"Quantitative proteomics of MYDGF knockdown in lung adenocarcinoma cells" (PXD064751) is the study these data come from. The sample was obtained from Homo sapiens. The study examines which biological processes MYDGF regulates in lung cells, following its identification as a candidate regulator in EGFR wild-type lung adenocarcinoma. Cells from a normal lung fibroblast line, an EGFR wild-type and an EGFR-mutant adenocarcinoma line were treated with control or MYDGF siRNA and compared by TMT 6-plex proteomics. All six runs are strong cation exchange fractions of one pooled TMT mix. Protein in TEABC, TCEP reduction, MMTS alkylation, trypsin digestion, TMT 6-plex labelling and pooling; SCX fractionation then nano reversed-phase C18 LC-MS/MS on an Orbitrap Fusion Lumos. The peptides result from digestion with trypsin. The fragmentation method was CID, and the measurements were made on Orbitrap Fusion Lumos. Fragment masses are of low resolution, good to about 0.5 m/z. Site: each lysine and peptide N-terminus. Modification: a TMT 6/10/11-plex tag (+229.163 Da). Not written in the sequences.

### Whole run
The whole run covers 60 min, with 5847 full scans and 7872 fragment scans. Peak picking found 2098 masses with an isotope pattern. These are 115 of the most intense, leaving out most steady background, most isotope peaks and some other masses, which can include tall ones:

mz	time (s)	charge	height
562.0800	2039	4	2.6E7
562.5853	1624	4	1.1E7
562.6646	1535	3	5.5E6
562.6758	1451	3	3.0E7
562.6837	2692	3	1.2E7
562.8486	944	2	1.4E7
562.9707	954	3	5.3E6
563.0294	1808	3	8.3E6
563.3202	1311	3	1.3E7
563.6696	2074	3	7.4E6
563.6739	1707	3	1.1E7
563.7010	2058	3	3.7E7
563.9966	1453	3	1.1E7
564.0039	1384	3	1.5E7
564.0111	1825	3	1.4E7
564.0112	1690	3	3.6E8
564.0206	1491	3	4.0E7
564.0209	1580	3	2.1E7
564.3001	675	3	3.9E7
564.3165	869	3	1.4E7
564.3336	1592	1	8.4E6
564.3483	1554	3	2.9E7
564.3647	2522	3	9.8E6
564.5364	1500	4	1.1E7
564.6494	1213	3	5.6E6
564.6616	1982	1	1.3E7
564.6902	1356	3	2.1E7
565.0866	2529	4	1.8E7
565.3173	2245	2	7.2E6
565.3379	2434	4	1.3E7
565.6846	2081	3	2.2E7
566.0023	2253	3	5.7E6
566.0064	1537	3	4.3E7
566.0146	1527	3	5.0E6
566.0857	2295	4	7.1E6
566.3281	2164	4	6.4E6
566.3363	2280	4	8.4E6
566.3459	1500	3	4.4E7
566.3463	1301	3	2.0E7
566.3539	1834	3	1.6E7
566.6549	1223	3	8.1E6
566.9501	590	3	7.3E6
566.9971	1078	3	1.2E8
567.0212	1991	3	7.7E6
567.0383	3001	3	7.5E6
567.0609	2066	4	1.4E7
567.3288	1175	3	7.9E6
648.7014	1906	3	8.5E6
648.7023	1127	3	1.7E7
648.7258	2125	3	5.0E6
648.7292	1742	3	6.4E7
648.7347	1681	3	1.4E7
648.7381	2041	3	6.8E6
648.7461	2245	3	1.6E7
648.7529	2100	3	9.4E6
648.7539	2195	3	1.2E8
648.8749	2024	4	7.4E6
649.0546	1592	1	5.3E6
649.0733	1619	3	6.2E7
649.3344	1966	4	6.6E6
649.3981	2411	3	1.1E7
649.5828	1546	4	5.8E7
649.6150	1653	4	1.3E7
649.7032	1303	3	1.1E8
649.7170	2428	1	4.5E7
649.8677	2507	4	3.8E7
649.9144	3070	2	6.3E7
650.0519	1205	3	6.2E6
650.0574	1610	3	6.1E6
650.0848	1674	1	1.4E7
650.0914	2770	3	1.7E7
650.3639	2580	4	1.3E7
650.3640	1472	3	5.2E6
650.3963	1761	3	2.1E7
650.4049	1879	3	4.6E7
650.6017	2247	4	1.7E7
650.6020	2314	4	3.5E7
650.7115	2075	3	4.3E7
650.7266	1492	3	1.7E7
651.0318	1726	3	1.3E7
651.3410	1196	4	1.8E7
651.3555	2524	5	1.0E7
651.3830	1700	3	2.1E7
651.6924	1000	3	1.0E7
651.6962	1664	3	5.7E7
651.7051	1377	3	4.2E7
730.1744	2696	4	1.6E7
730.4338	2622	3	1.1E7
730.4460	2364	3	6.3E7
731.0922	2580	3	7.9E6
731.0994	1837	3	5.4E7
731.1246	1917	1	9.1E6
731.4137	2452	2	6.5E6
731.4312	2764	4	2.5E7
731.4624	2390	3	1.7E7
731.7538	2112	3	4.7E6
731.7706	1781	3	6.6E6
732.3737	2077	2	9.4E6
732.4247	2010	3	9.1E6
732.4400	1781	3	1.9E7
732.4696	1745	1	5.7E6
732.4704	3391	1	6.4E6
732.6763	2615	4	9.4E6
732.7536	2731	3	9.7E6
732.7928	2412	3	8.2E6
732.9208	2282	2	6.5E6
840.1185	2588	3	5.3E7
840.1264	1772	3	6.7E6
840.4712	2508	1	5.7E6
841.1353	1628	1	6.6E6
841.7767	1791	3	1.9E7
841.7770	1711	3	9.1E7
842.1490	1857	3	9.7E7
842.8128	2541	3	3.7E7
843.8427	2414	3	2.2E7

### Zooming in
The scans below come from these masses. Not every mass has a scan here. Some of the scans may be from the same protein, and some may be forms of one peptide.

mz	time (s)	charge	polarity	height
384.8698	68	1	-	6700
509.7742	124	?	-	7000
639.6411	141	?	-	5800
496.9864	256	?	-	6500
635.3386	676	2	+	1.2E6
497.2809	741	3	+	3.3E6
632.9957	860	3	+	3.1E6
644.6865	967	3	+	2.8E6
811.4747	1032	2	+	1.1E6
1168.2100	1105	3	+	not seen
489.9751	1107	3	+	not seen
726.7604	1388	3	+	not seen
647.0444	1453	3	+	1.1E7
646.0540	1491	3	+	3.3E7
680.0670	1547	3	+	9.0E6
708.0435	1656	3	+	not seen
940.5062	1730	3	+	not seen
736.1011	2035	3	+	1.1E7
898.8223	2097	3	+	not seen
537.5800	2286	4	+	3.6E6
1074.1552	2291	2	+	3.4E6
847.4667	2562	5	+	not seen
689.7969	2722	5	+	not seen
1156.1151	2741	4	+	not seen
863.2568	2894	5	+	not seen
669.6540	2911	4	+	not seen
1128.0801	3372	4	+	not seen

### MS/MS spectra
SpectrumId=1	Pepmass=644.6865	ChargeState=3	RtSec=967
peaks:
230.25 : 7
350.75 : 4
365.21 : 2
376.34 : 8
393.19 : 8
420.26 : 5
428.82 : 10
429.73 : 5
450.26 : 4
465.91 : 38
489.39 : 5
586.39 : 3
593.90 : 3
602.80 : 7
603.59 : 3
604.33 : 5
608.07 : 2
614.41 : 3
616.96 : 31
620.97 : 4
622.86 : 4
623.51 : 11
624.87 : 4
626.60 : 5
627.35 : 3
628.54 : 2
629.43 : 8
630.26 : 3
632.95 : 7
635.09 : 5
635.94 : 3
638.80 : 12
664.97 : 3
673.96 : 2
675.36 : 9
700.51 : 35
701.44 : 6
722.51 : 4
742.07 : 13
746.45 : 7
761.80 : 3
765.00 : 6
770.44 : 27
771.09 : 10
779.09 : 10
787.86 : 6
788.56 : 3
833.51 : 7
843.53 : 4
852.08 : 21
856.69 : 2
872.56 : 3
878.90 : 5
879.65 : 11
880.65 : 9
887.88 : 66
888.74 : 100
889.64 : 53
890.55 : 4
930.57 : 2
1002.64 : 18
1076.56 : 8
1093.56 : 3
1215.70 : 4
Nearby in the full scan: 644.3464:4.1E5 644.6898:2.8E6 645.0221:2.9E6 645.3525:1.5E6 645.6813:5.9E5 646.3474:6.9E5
Candidates:
  M[Dioxidation]GPGAASGGERPNLK - 90%
What each peak is: [(350.75, "y(4)^2"), (365.21, "a(1)"), (376.34, "y(1)"), (393.19, "b(1)"), (428.82, "y(5)^2"), (450.26, "b(2)"), (489.39, "y(2)"), (593.90, "y(9)^2"), (604.33, "b(4)"), (616.96, "b(11)^2"), (629.43, "y(10)^2"), (638.80, "precursor-18^3"), (664.97, "y(11)^2"), (675.36, "b(5)"), (700.51, "y(4)"), (701.44, "y(4) iso1"), (722.51, "b(13)^2"), (742.07, "y(13)^2"), (746.45, "b(6)"), (779.09, "b(14)^2"), (833.51, "b(7)"), (856.69, "y(5)"), (1076.56, "b(10)")]

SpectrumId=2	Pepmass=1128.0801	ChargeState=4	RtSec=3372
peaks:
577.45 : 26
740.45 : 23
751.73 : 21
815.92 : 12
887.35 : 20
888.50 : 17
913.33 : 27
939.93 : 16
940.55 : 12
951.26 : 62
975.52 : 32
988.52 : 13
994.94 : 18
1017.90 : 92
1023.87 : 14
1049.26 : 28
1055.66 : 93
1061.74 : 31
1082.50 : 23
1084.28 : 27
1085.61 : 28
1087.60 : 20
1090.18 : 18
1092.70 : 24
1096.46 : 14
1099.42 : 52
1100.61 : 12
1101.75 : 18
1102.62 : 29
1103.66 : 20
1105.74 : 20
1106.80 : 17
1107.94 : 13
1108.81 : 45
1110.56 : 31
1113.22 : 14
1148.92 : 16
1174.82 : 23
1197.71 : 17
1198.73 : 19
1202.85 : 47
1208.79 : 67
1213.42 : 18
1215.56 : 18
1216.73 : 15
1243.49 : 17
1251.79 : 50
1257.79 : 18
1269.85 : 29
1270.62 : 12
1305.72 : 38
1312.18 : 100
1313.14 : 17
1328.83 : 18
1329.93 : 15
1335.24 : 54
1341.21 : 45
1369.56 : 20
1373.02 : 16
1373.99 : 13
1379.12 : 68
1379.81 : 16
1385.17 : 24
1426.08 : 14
Candidates:
  PEEVHHGEEEVETFAFQAEIAQLMSLIINTFYSNK - 99%
What each peak is: [(577.45, "y(3)"), (740.45, "y(4)"), (815.92, "b(12)^2"), (887.35, "y(5)"), (913.33, "b(22)^3"), (939.93, "b(14)^2"), (951.26, "y(14)^2 or b(23)^3"), (975.52, "b(15)^2"), (988.52, "y(6)"), (1049.26, "b(16)^2"), (1085.61, "y(7)-17"), (1102.62, "y(7)"), (1103.66, "y(7) iso1"), (1113.22, "b(17)^2"), (1148.92, "b(18)^2"), (1174.82, "b(29)^3"), (1213.42, "b(19)^2"), (1215.56, "y(8)"), (1216.73, "y(8) iso1"), (1269.85, "b(20)^2"), (1328.83, "y(9)"), (1329.93, "y(9) iso1"), (1426.08, "b(23)^2")]

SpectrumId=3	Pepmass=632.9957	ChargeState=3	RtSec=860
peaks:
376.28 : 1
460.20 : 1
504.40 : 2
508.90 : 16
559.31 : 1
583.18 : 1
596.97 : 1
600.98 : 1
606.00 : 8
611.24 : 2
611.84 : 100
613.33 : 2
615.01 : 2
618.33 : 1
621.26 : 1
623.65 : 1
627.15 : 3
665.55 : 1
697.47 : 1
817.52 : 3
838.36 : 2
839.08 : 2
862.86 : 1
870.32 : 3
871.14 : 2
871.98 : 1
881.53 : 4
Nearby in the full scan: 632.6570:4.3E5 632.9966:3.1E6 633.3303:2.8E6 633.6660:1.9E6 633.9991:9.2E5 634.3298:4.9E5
Candidates:
  SRWNQDTM[Oxidation]EQK - 90%
What each peak is: [(508.90, "b(6)^2"), (627.15, "precursor-18^3"), (881.53, "y(5)")]

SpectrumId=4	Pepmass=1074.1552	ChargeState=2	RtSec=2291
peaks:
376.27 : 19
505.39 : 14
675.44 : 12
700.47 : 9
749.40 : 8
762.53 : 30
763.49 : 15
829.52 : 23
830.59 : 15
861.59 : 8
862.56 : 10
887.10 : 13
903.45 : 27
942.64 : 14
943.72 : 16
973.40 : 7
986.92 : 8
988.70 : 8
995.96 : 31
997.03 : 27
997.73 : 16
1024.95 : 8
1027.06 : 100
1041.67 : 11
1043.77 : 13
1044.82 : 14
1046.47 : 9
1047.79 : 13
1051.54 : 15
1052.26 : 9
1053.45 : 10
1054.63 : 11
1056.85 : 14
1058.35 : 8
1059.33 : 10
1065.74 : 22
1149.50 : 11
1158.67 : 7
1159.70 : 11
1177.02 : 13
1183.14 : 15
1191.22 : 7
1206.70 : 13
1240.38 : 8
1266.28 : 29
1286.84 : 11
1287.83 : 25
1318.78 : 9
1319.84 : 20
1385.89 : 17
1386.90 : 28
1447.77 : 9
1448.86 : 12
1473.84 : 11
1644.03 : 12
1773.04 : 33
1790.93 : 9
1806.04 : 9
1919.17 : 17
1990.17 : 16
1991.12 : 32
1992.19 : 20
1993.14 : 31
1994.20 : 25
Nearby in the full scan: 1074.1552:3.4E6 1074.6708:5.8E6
Candidates:
  LKELESQVSGLEK - 99%
What each peak is: [(376.27, "y(1)"), (505.39, "y(2)"), (675.44, "y(4)"), (700.47, "b(2)"), (762.53, "y(5)"), (763.49, "y(5) iso1"), (829.52, "b(3)"), (830.59, "b(3) iso1"), (861.59, "y(6)"), (942.64, "b(4)"), (1043.77, "a(5)"), (1054.63, "b(5)-17"), (1058.35, "y(8)-18"), (1158.67, "b(6)"), (1286.84, "b(7)"), (1318.78, "y(10)"), (1385.89, "b(8)"), (1447.77, "y(11)")]

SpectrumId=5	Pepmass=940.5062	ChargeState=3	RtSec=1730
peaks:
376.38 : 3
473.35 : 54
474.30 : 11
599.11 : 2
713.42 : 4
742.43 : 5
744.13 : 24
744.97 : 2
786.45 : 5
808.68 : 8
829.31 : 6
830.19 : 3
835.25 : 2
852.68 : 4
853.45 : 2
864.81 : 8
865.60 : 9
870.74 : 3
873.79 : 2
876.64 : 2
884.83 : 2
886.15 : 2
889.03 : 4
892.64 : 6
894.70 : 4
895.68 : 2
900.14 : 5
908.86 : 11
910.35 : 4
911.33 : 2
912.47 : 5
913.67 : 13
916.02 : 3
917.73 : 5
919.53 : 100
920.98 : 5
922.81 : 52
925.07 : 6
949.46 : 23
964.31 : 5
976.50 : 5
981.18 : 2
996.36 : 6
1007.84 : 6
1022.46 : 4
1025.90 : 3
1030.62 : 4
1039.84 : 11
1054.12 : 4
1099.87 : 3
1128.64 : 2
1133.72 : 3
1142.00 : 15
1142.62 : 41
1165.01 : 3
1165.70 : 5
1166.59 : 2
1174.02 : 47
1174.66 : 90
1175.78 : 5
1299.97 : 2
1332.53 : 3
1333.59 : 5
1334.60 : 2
Candidates:
  LQQNPGKFDELDM[Oxidation]SPGDPK - 99%
What each peak is: [(376.38, "y(1)"), (473.35, "y(2)"), (474.30, "y(2) iso1"), (713.42, "b(4)"), (742.43, "y(5)"), (744.13, "b(9)^2"), (808.68, "b(10)^2"), (829.31, "y(6)"), (830.19, "y(6) iso1"), (913.67, "b(12)-18^2"), (922.81, "b(12)^2"), (976.50, "y(7)"), (1039.84, "b(14)^2"), (1054.12, "y(15)^2"), (1174.02, "b(17)^2"), (1333.59, "y(10)"), (1334.60, "y(10) iso1")]

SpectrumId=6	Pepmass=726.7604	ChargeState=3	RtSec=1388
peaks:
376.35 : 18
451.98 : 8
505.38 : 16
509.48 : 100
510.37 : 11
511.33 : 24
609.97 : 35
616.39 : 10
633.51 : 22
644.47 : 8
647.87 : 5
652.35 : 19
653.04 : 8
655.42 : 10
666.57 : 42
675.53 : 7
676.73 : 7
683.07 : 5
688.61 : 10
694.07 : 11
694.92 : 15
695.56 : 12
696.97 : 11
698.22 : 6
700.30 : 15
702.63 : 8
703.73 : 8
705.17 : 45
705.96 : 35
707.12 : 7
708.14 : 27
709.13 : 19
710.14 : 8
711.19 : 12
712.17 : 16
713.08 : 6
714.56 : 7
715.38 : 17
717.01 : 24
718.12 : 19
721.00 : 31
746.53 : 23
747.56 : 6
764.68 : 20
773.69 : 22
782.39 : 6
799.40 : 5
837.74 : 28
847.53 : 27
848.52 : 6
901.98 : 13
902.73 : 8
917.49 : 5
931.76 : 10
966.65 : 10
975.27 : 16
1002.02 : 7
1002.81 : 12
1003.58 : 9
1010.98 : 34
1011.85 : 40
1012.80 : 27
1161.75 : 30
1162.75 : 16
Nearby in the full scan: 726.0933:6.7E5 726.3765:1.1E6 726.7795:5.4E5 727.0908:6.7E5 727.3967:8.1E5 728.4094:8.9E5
Candidates:
  SVKEDSNLTLQEK - 99%
What each peak is: [(376.35, "y(1)"), (451.98, "b(4)^2"), (505.38, "y(2)"), (509.48, "b(5)^2"), (609.97, "b(7)^2"), (616.39, "y(3)-17"), (633.51, "y(3)"), (666.57, "b(8)^2"), (708.14, "b(9)-18^2"), (717.01, "b(9)^2"), (721.00, "precursor-18^3"), (746.53, "y(4)"), (747.56, "y(4) iso1"), (764.68, "b(10)-18^2"), (773.69, "b(10)^2 or b(3)"), (837.74, "b(11)^2"), (847.53, "y(5)"), (848.52, "y(5) iso1"), (901.98, "b(12)^2"), (902.73, "b(4)"), (931.76, "y(12)^2"), (1161.75, "y(8)"), (1162.75, "y(8) iso1")]

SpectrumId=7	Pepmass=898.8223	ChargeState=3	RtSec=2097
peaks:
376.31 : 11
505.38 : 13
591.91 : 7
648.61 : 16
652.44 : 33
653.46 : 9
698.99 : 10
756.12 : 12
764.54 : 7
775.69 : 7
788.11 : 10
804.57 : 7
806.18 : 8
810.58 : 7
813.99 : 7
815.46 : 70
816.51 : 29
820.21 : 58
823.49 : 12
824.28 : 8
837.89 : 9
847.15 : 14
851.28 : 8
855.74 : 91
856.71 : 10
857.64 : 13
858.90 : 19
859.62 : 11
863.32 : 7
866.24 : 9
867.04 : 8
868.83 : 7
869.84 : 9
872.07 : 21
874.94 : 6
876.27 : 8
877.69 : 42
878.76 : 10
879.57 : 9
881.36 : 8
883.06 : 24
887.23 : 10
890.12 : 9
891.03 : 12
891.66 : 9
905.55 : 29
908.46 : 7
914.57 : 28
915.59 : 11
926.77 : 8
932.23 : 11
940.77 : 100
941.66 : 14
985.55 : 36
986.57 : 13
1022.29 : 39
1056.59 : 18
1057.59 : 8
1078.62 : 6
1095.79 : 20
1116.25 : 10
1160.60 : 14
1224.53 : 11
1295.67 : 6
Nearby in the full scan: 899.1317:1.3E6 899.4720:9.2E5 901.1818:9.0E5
Candidates:
  QLVAREQEITAVQARM[Oxidation]QASYR isolated at M+1 - 45%
What each peak is: [(756.12, "y(13)^2"), (775.69, "b(12)-18^2"), (820.21, "y(14)^2"), (874.94, "b(14)-18^2"), (908.46, "b(6)-18"), (926.77, "b(6)")]

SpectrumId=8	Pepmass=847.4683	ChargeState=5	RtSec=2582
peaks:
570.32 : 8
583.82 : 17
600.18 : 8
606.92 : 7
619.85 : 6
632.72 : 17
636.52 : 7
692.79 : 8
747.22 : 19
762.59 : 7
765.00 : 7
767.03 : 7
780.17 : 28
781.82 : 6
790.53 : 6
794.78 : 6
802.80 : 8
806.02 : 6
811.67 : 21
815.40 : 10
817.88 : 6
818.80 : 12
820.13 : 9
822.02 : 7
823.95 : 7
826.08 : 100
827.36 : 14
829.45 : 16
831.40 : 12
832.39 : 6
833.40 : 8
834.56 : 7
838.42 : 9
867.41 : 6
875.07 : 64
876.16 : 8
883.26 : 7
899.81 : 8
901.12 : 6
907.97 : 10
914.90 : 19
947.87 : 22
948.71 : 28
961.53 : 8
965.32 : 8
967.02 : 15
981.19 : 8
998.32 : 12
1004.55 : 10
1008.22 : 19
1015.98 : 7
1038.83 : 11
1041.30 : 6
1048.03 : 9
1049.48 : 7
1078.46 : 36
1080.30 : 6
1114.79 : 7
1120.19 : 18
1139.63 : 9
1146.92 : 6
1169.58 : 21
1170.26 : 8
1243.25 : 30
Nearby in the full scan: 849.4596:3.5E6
Candidates:
  VQEQLGNDVVEKYDYVFPENGLVAYKDGK - 90%
What each peak is: [(570.32, "y(6)^2"), (827.36, "b(5)"), (875.07, "y(12)^2"), (899.81, "b(12)^2"), (948.71, "y(13)^2"), (998.32, "y(14)^2"), (1008.22, "y(20)^3"), (1038.83, "b(14)^2"), (1120.19, "b(15)^2"), (1139.63, "y(6)"), (1169.58, "b(16)^2"), (1243.25, "b(17)^2")]

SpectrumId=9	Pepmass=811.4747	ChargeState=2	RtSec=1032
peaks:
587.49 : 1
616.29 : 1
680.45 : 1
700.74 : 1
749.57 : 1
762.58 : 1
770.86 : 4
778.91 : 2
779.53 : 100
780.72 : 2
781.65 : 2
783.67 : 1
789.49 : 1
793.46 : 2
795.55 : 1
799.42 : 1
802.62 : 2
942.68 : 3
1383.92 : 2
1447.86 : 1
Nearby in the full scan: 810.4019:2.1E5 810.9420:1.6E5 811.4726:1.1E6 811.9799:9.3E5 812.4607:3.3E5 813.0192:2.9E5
Candidates:
  KLIETQM[Oxidation]ER - 90%
What each peak is: [(587.49, "b(1)"), (802.62, "precursor-18^2"), (942.68, "b(4)"), (1447.86, "b(8)")]

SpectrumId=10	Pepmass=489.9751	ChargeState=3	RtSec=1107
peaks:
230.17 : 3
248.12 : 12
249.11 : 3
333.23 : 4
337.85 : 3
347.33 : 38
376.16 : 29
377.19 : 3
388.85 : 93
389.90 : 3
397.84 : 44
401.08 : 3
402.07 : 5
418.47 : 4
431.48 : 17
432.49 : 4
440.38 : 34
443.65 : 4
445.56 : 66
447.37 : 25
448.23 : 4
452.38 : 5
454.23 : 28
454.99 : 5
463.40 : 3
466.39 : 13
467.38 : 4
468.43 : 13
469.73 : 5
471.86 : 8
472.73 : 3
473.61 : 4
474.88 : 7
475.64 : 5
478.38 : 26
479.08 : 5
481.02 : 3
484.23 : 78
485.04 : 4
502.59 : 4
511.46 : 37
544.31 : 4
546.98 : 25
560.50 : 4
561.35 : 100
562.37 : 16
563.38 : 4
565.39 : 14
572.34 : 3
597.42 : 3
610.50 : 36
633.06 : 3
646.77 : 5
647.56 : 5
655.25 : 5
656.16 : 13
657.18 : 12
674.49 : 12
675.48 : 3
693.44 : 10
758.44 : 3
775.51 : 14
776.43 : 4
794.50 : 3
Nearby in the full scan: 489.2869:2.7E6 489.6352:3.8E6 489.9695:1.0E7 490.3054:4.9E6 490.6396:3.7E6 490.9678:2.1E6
Candidates:
  VHVQTINAK - 99%
What each peak is: [(337.85, "y(4)^2"), (347.33, "b(4)^2"), (376.16, "y(1)"), (377.19, "y(1) iso1"), (397.84, "b(5)^2"), (447.37, "y(2)"), (452.38, "y(6)^2"), (454.23, "b(6)^2"), (466.39, "b(2)"), (467.38, "b(2) iso1"), (484.23, "precursor-18^3"), (511.46, "b(7)^2"), (544.31, "y(3)-17"), (546.98, "b(8)^2"), (561.35, "y(3)"), (562.37, "y(3) iso1"), (565.39, "b(3)"), (674.49, "y(4)"), (693.44, "b(4)"), (775.51, "y(5)"), (776.43, "y(5) iso1"), (794.50, "b(5)")]

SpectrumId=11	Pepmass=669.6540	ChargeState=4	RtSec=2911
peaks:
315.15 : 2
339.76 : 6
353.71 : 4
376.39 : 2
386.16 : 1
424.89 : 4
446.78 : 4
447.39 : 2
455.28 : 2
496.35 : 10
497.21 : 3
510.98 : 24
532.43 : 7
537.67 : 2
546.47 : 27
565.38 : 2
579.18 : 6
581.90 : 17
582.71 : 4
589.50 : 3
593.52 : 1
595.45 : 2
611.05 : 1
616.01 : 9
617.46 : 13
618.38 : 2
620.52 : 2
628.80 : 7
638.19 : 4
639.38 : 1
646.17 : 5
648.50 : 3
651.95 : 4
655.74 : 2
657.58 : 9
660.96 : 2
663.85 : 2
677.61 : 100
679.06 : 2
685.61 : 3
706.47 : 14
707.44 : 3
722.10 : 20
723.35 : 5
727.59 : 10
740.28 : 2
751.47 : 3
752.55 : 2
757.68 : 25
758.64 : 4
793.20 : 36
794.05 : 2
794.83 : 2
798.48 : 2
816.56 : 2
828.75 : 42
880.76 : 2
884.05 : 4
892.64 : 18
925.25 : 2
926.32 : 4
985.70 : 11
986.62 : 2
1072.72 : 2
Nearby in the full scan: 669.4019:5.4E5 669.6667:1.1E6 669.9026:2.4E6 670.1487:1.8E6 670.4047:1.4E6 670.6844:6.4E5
Candidates:
  EHPLWQAAAIVPFLLLDKR - 99%
What each peak is: [(353.71, "b(4)^2"), (446.78, "b(5)^2"), (496.35, "b(2)"), (497.21, "b(2) iso1"), (510.98, "b(6)^2"), (532.43, "y(2)"), (546.47, "b(7)^2"), (581.90, "b(8)^2"), (616.01, "y(8)^2"), (617.46, "b(9)^2"), (657.58, "y(15)^3"), (706.47, "b(4)"), (707.44, "b(4) iso1"), (722.10, "y(10)^2"), (727.59, "y(17)^3"), (757.68, "y(11)^2"), (793.20, "y(12)^2"), (828.75, "y(13)^2"), (892.64, "b(5) or y(14)^2"), (985.70, "y(15)^2")]

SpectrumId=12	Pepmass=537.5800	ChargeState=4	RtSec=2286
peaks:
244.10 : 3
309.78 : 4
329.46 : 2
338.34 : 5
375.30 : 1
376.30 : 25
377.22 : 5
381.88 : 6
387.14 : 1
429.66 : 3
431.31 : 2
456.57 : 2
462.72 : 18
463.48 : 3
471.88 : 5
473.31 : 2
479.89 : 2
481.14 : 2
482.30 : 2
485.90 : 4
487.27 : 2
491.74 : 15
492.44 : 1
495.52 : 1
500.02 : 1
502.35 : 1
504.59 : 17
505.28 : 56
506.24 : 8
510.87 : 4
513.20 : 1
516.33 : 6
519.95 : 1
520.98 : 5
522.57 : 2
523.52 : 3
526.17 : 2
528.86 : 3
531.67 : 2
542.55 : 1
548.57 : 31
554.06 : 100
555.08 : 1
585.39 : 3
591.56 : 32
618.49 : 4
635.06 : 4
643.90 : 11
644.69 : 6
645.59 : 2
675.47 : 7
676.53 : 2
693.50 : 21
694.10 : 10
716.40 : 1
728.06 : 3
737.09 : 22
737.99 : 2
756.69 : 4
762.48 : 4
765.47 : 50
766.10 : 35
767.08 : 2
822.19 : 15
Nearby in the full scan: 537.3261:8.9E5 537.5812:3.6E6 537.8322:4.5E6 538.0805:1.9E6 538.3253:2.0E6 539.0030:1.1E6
The same neutral mass as scan 4, in a different charge state and at about the same time. Shared peaks include scan 4's y(1), y(2), y(4) and y(5).
Candidates:
  LKELESQVSGLEK - 99%
What each peak is: [(376.30, "y(1)"), (377.22, "y(1) iso1"), (471.88, "b(4)^2"), (505.28, "y(2)"), (506.24, "y(2) iso1"), (618.49, "y(3)"), (643.90, "b(7)^2"), (675.47, "y(4)"), (676.53, "y(4) iso1"), (693.50, "b(8)^2"), (737.09, "b(9)^2"), (762.48, "y(5)"), (765.47, "b(10)^2"), (822.19, "b(11)^2")]

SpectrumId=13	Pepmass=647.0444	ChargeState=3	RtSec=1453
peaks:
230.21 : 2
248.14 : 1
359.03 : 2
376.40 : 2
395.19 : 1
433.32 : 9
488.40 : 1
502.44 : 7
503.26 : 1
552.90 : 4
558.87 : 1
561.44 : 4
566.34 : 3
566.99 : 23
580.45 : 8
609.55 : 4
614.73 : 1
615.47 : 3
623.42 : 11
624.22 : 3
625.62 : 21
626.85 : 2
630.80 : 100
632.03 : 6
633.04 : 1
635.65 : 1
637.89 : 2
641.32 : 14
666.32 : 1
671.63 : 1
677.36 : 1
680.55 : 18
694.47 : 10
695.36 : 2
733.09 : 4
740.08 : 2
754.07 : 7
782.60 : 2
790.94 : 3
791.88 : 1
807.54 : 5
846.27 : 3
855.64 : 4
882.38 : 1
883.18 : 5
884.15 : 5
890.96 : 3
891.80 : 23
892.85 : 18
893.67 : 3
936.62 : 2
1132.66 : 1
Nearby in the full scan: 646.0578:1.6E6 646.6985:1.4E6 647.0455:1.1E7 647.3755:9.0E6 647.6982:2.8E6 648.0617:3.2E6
Candidates:
  EKTGEEINFGK - 99%
What each peak is: [(433.32, "y(2)"), (502.44, "b(5)^2"), (552.90, "y(8)-18^2"), (566.99, "b(6)^2"), (580.45, "y(3)"), (623.42, "b(7)^2"), (641.32, "precursor-18^3"), (680.55, "b(8)^2"), (694.47, "y(4)"), (695.36, "y(4) iso1"), (754.07, "b(9)^2"), (790.94, "y(10)^2"), (807.54, "y(5)"), (936.62, "y(6)"), (1132.66, "b(6)")]

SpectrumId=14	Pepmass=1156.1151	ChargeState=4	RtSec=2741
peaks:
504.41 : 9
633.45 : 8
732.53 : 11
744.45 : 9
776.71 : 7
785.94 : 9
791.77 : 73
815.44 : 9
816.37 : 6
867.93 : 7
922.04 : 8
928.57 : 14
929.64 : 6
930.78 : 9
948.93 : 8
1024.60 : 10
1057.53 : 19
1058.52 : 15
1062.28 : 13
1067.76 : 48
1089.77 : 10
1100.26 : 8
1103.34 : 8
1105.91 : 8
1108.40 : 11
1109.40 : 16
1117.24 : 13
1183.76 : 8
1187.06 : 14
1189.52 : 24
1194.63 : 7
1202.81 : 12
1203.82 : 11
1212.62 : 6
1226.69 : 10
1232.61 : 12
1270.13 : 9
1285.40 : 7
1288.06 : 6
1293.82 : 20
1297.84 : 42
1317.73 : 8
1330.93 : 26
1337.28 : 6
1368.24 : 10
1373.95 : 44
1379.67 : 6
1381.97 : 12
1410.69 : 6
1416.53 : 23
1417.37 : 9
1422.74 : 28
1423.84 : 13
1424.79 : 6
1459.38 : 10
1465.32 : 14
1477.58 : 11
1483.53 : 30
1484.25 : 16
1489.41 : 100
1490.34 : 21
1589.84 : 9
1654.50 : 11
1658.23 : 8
Candidates:
  EQQEAIEHIDEVQNEIDRLNEQASEEILKVEQK - 99%
What each peak is: [(504.41, "y(2)"), (633.45, "y(3)"), (732.53, "y(4)"), (744.45, "b(4)"), (776.71, "b(11)^2"), (791.77, "y(16)^3"), (815.44, "b(5)"), (816.37, "b(5) iso1"), (928.57, "b(6)"), (929.64, "b(6) iso1"), (930.78, "y(12)^2"), (948.93, "y(20)^3"), (1024.60, "y(22)^3"), (1057.53, "b(7)"), (1058.52, "b(7) iso1"), (1089.77, "y(5)"), (1105.91, "y(24)^3"), (1187.06, "y(16)^2"), (1194.63, "b(8)"), (1202.81, "y(6)"), (1381.97, "b(21)^2"), (1422.74, "b(10)"), (1423.84, "b(10) iso1"), (1658.23, "y(24)^2")]

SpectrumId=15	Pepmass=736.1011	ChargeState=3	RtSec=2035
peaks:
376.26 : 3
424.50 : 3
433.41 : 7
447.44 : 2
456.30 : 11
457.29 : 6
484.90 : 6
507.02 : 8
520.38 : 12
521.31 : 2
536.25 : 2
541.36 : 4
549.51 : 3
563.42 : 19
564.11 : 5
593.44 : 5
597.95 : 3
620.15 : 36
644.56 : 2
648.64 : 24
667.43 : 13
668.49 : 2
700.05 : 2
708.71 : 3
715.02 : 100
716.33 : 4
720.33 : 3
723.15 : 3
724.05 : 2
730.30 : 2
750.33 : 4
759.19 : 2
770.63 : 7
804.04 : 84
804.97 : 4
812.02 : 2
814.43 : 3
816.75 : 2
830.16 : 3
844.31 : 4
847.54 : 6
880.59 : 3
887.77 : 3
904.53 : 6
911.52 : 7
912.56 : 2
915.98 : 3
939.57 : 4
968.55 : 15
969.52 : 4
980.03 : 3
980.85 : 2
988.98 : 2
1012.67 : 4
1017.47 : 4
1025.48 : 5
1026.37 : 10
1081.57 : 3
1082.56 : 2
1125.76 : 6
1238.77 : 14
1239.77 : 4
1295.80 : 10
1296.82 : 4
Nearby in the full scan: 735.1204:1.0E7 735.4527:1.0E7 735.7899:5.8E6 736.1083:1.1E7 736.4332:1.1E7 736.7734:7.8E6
Candidates:
  TRGQIQVILGPM[Oxidation]FSGK - 99%
What each peak is: [(376.26, "y(1)"), (433.41, "y(2)"), (456.30, "y(6)^2"), (507.02, "b(7)^2"), (520.38, "y(3)"), (521.31, "y(3) iso1"), (541.36, "y(8)^2"), (563.42, "b(8)^2"), (597.95, "y(9)^2"), (620.15, "b(9)^2"), (648.64, "b(10)^2"), (667.43, "y(4)"), (668.49, "y(4) iso1"), (770.63, "b(12)^2"), (814.43, "y(5)"), (911.52, "y(6)"), (912.56, "y(6) iso1"), (968.55, "y(7)"), (969.52, "y(7) iso1"), (1012.67, "b(7)"), (1081.57, "y(8)"), (1082.56, "y(8) iso1"), (1125.76, "b(8)"), (1238.77, "b(9)"), (1239.77, "b(9) iso1"), (1295.80, "b(10)"), (1296.82, "b(10) iso1")]

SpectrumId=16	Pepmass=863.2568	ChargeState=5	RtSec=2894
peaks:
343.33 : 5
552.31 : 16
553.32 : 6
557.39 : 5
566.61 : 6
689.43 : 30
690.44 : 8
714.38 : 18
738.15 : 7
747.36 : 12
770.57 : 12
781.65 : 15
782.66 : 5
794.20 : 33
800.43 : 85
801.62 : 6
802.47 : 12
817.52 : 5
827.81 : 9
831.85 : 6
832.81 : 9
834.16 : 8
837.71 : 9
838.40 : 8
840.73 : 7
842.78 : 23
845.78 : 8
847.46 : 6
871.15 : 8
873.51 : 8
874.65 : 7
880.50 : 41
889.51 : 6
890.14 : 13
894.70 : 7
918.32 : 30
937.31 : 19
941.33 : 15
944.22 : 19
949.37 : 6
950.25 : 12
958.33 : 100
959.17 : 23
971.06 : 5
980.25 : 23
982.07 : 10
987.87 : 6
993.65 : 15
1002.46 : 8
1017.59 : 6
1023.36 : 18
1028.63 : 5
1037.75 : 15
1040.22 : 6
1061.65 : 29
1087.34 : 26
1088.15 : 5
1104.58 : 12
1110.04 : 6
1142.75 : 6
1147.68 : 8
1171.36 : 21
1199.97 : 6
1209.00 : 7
Candidates:
  KIPNFWVTTFVNHPQVSALLGEEDEEALHYLTR - 50%
What each peak is: [(552.31, "y(4)"), (553.32, "y(4) iso1"), (689.43, "y(5)"), (690.44, "y(5) iso1"), (781.65, "y(13)^2"), (802.47, "y(6)"), (842.78, "b(18)^3"), (873.51, "y(7)"), (880.50, "b(19)^3"), (980.25, "b(22)^3"), (1002.46, "y(8)"), (1023.36, "y(18)^2 or b(23)^3"), (1061.65, "b(24)^3 or b(14)-18^2"), (1087.34, "y(19)^2"), (1104.58, "b(25)^3"), (1171.36, "b(27)^3")]

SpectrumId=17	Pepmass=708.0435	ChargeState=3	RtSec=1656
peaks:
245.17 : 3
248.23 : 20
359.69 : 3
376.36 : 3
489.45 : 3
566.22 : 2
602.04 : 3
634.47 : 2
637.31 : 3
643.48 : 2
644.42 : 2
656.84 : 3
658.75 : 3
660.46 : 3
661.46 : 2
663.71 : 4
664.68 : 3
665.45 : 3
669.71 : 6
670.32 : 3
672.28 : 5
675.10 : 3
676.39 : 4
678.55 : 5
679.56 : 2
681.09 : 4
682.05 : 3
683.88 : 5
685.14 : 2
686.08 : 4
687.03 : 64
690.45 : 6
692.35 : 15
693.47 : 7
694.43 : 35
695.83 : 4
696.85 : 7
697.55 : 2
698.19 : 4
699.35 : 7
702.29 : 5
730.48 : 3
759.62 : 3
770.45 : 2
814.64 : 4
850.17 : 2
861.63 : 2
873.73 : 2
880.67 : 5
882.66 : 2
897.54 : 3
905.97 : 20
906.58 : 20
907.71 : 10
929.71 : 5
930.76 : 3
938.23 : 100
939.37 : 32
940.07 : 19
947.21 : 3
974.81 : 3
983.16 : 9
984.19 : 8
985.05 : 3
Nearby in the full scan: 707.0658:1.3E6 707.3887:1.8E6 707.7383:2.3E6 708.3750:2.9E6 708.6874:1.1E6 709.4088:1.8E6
Candidates: unidentified

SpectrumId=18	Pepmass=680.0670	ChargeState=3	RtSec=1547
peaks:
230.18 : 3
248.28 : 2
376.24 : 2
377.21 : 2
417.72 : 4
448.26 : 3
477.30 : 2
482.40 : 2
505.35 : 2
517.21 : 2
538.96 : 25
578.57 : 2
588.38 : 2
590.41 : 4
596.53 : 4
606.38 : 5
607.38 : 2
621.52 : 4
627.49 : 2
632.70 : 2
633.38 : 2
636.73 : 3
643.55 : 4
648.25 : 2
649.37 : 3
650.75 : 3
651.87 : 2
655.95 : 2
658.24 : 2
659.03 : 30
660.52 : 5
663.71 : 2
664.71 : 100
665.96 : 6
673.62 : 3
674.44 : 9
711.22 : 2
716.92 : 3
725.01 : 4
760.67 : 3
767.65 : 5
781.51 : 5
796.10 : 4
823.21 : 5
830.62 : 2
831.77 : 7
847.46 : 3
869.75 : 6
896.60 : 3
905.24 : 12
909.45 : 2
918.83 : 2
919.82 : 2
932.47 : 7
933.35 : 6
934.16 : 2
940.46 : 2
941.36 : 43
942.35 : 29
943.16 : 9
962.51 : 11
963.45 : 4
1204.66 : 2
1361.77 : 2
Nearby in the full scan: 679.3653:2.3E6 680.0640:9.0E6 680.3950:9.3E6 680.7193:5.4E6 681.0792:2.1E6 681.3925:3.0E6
Candidates:
  AFAAQEDLEKTK - 99%
What each peak is: [(376.24, "y(1)"), (448.26, "b(2)"), (477.30, "y(2)"), (590.41, "b(4)"), (596.53, "y(6)^2"), (674.44, "precursor-18^3"), (725.01, "y(8)^2"), (760.67, "y(9)^2"), (781.51, "b(10)^2"), (796.10, "y(10)^2"), (847.46, "b(6)"), (869.75, "y(11)^2"), (962.51, "b(7)"), (963.45, "b(7) iso1"), (1204.66, "b(9)")]

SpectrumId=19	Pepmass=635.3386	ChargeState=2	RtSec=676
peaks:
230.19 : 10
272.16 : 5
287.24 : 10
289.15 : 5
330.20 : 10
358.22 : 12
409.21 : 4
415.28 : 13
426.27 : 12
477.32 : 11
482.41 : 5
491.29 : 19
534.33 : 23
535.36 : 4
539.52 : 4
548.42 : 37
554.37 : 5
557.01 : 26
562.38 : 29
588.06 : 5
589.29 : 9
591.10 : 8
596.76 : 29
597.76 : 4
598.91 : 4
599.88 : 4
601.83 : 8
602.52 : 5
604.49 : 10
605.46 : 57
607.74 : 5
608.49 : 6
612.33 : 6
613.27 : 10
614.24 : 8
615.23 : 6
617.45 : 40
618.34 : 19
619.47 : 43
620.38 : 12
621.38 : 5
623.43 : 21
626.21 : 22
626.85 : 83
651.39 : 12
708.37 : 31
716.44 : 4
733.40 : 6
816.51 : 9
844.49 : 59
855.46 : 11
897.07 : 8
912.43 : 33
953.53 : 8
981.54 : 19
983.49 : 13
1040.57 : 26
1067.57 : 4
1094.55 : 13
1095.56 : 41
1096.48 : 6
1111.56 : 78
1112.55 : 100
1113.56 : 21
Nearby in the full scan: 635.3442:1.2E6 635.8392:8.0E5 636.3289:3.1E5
Candidates:
  GAGFGPQHNR - 99%
What each peak is: [(272.16, "y(2)-17"), (287.24, "b(1)"), (289.15, "y(2)"), (330.20, "a(2)"), (358.22, "b(2)"), (409.21, "y(3)-17"), (415.28, "b(3)"), (426.27, "y(3)"), (491.29, "b(8)^2"), (534.33, "a(4)"), (548.42, "b(9)^2"), (554.37, "y(4)"), (562.38, "b(4)"), (619.47, "b(5)"), (620.38, "b(5) iso1"), (626.21, "precursor-18^2"), (651.39, "y(5)"), (708.37, "y(6)"), (716.44, "b(6)"), (816.51, "a(7)"), (844.49, "b(7)"), (855.46, "y(7)"), (912.43, "y(8)"), (953.53, "a(8)"), (981.54, "b(8)"), (983.49, "y(9)"), (1067.57, "a(9)"), (1095.56, "b(9)"), (1096.48, "b(9) iso1")]

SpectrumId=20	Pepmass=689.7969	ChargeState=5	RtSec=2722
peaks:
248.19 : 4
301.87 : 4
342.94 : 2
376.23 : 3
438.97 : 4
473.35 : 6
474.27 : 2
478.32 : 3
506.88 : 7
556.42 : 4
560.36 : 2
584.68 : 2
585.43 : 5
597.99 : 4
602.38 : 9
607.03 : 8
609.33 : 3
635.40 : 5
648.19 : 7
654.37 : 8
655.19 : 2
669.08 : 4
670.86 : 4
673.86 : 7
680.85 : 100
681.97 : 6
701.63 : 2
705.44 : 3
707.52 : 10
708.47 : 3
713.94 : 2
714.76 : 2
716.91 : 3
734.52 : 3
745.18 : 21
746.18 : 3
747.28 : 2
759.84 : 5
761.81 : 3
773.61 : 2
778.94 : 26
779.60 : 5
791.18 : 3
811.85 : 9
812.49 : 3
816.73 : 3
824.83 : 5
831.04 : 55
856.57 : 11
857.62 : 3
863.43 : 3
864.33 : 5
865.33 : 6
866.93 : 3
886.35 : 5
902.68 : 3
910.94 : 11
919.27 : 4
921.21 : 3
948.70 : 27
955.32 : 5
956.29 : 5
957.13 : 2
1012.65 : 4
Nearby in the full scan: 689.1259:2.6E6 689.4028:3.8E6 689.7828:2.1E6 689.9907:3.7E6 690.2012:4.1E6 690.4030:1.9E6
Candidates:
  EILVGDVGVTITDPFKHFVGM[Oxidation]LPEK - 95%
What each peak is: [(376.23, "y(1)"), (602.38, "y(3)"), (607.03, "b(10)^2"), (707.52, "y(14)^3"), (745.18, "y(15)^3"), (778.94, "y(16)^3"), (811.85, "y(17)^3"), (831.04, "y(18)^3"), (856.57, "b(6)"), (857.62, "b(6) iso1"), (910.94, "b(21)^3"), (1012.65, "b(8)")]

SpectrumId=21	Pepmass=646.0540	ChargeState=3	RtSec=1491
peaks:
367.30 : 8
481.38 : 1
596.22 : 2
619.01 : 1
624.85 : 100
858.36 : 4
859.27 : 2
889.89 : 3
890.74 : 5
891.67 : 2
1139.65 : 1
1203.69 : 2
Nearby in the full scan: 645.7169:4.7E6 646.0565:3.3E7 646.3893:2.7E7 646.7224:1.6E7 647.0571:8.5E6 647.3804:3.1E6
Candidates:
  EM[Oxidation]EQLVLDKK - 60%
What each peak is: [(367.30, "y(2)^2"), (858.36, "b(5)-18"), (859.27, "b(5)-18 iso1"), (1203.69, "b(8)")]

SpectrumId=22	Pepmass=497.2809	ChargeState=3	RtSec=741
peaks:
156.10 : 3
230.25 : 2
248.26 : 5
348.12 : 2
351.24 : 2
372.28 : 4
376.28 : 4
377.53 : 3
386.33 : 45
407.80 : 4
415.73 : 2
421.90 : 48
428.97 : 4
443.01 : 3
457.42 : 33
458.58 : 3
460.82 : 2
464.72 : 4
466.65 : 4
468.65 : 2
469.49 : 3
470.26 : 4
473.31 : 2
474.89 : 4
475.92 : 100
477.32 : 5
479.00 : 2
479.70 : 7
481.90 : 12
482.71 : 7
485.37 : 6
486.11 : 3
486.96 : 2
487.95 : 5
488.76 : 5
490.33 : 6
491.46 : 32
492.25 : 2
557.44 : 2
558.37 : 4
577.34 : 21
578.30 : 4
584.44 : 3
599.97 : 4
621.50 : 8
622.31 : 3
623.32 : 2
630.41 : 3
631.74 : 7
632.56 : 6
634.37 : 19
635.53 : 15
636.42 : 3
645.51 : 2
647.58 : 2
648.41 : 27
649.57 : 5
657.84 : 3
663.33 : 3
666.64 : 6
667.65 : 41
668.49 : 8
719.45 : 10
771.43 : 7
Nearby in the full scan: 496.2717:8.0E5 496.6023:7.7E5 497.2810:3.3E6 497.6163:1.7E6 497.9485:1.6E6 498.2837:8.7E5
Candidates:
  M[Dioxidation]LQHAASNK - 90%
What each peak is: [(376.28, "y(1)"), (386.33, "b(4)^2"), (421.90, "b(5)^2"), (457.42, "b(6)^2"), (473.31, "y(2)-17"), (490.33, "y(2)"), (491.46, "precursor-18^3"), (577.34, "y(3)"), (578.30, "y(3) iso1"), (634.37, "b(3)"), (648.41, "y(4)"), (649.57, "y(4) iso1"), (719.45, "y(5)"), (771.43, "b(4)")]

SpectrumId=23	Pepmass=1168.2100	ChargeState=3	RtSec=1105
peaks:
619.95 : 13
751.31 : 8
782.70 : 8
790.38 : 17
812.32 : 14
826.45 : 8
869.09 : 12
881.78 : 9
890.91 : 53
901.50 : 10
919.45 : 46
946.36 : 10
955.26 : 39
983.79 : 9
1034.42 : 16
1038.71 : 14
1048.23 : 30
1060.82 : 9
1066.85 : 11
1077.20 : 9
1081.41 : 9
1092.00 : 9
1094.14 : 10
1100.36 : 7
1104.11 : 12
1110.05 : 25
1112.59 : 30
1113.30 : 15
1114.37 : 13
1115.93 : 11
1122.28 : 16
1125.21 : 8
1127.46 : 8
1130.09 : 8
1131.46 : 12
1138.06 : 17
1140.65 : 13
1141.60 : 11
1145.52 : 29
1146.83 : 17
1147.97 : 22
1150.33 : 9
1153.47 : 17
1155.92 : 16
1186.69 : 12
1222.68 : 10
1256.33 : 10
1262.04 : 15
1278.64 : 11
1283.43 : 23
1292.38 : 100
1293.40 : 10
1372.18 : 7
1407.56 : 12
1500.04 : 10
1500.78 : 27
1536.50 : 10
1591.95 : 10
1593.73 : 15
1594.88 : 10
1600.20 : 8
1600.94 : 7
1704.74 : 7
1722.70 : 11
Candidates:
  RRPGASPTGETPTIEEGEEDEDEASEAEGAR isolated at M+1 - 90%
What each peak is: [(619.95, "b(10)^2"), (790.38, "y(8)"), (890.91, "b(15)^2"), (901.50, "y(9)-18"), (919.45, "y(9)"), (955.26, "b(16)^2"), (983.79, "b(17)^2"), (1034.42, "y(10)"), (1048.23, "b(18)^2"), (1112.59, "b(19)^2"), (1145.52, "y(11)-18"), (1278.64, "y(12)"), (1292.38, "b(22)^2"), (1407.56, "y(13)"), (1536.50, "y(14)"), (1593.73, "y(15)"), (1594.88, "y(15) iso1"), (1600.20, "b(28)^2"), (1704.74, "y(16)-18"), (1722.70, "y(16)")]

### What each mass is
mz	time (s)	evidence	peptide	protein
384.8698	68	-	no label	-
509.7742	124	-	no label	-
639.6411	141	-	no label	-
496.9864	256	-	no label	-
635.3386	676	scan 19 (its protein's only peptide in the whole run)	GAGFGPQHNR	OCIAD2 (rests on one peptide)
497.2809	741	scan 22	M[Dioxidation]LQHAASNK	IQGAP1
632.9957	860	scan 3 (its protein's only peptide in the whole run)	SRWNQDTM[Oxidation]EQK	SF1 (rests on one peptide)
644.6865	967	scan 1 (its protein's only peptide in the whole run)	M[Dioxidation]GPGAASGGERPNLK	RAB1B (or a close relative) (rests on one peptide)
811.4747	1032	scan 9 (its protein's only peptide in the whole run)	KLIETQM[Oxidation]ER	CNOT3 (rests on one peptide)
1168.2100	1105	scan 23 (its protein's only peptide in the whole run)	RRPGASPTGETPTIEEGEEDEDEASEAEGAR isolated at M+1	SLC4A2 (rests on one peptide)
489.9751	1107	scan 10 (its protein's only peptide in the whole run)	VHVQTINAK	HAUS2 (rests on one peptide)
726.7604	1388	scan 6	SVKEDSNLTLQEK	IQGAP1
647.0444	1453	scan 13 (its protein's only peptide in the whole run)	EKTGEEINFGK	MRE11 (rests on one peptide)
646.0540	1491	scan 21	EM[Oxidation]EQLVLDKK (uncertain)	SYAP1, if the peptide is right
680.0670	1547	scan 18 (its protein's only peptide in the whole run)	AFAAQEDLEKTK	RDX (rests on one peptide)
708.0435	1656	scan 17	no label	-
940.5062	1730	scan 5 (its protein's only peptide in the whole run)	LQQNPGKFDELDM[Oxidation]SPGDPK	TBC1D10A (rests on one peptide)
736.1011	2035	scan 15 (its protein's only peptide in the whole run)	TRGQIQVILGPM[Oxidation]FSGK	TK1 (rests on one peptide)
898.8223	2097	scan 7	QLVAREQEITAVQARM[Oxidation]QASYR isolated at M+1 (only a guess)	RRBP1, if the peptide is right
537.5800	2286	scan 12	LKELESQVSGLEK	RRBP1
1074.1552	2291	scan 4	LKELESQVSGLEK	RRBP1
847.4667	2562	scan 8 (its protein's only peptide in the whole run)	VQEQLGNDVVEKYDYVFPENGLVAYKDGK	PMM2 (rests on one peptide)
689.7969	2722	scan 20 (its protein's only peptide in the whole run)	EILVGDVGVTITDPFKHFVGM[Oxidation]LPEK	DSTN (rests on one peptide)
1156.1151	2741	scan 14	EQQEAIEHIDEVQNEIDRLNEQASEEILKVEQK	SET
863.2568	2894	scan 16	KIPNFWVTTFVNHPQVSALLGEEDEEALHYLTR (only a guess)	SET, if the peptide is right
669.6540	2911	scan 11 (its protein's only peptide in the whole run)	EHPLWQAAAIVPFLLLDKR	TOR4A (rests on one peptide)
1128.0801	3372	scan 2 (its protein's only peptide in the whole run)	PEEVHHGEEEVETFAFQAEIAQLMSLIINTFYSNK	HSP90AB1 (rests on one peptide)

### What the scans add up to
- Scans 6 and 22: 2 peptides of Ras GTPase-activating-like protein IQGAP1 (IQGAP1, P46940). These scans cover residues 1231-1239 and 1443-1455 of its 1657 residues.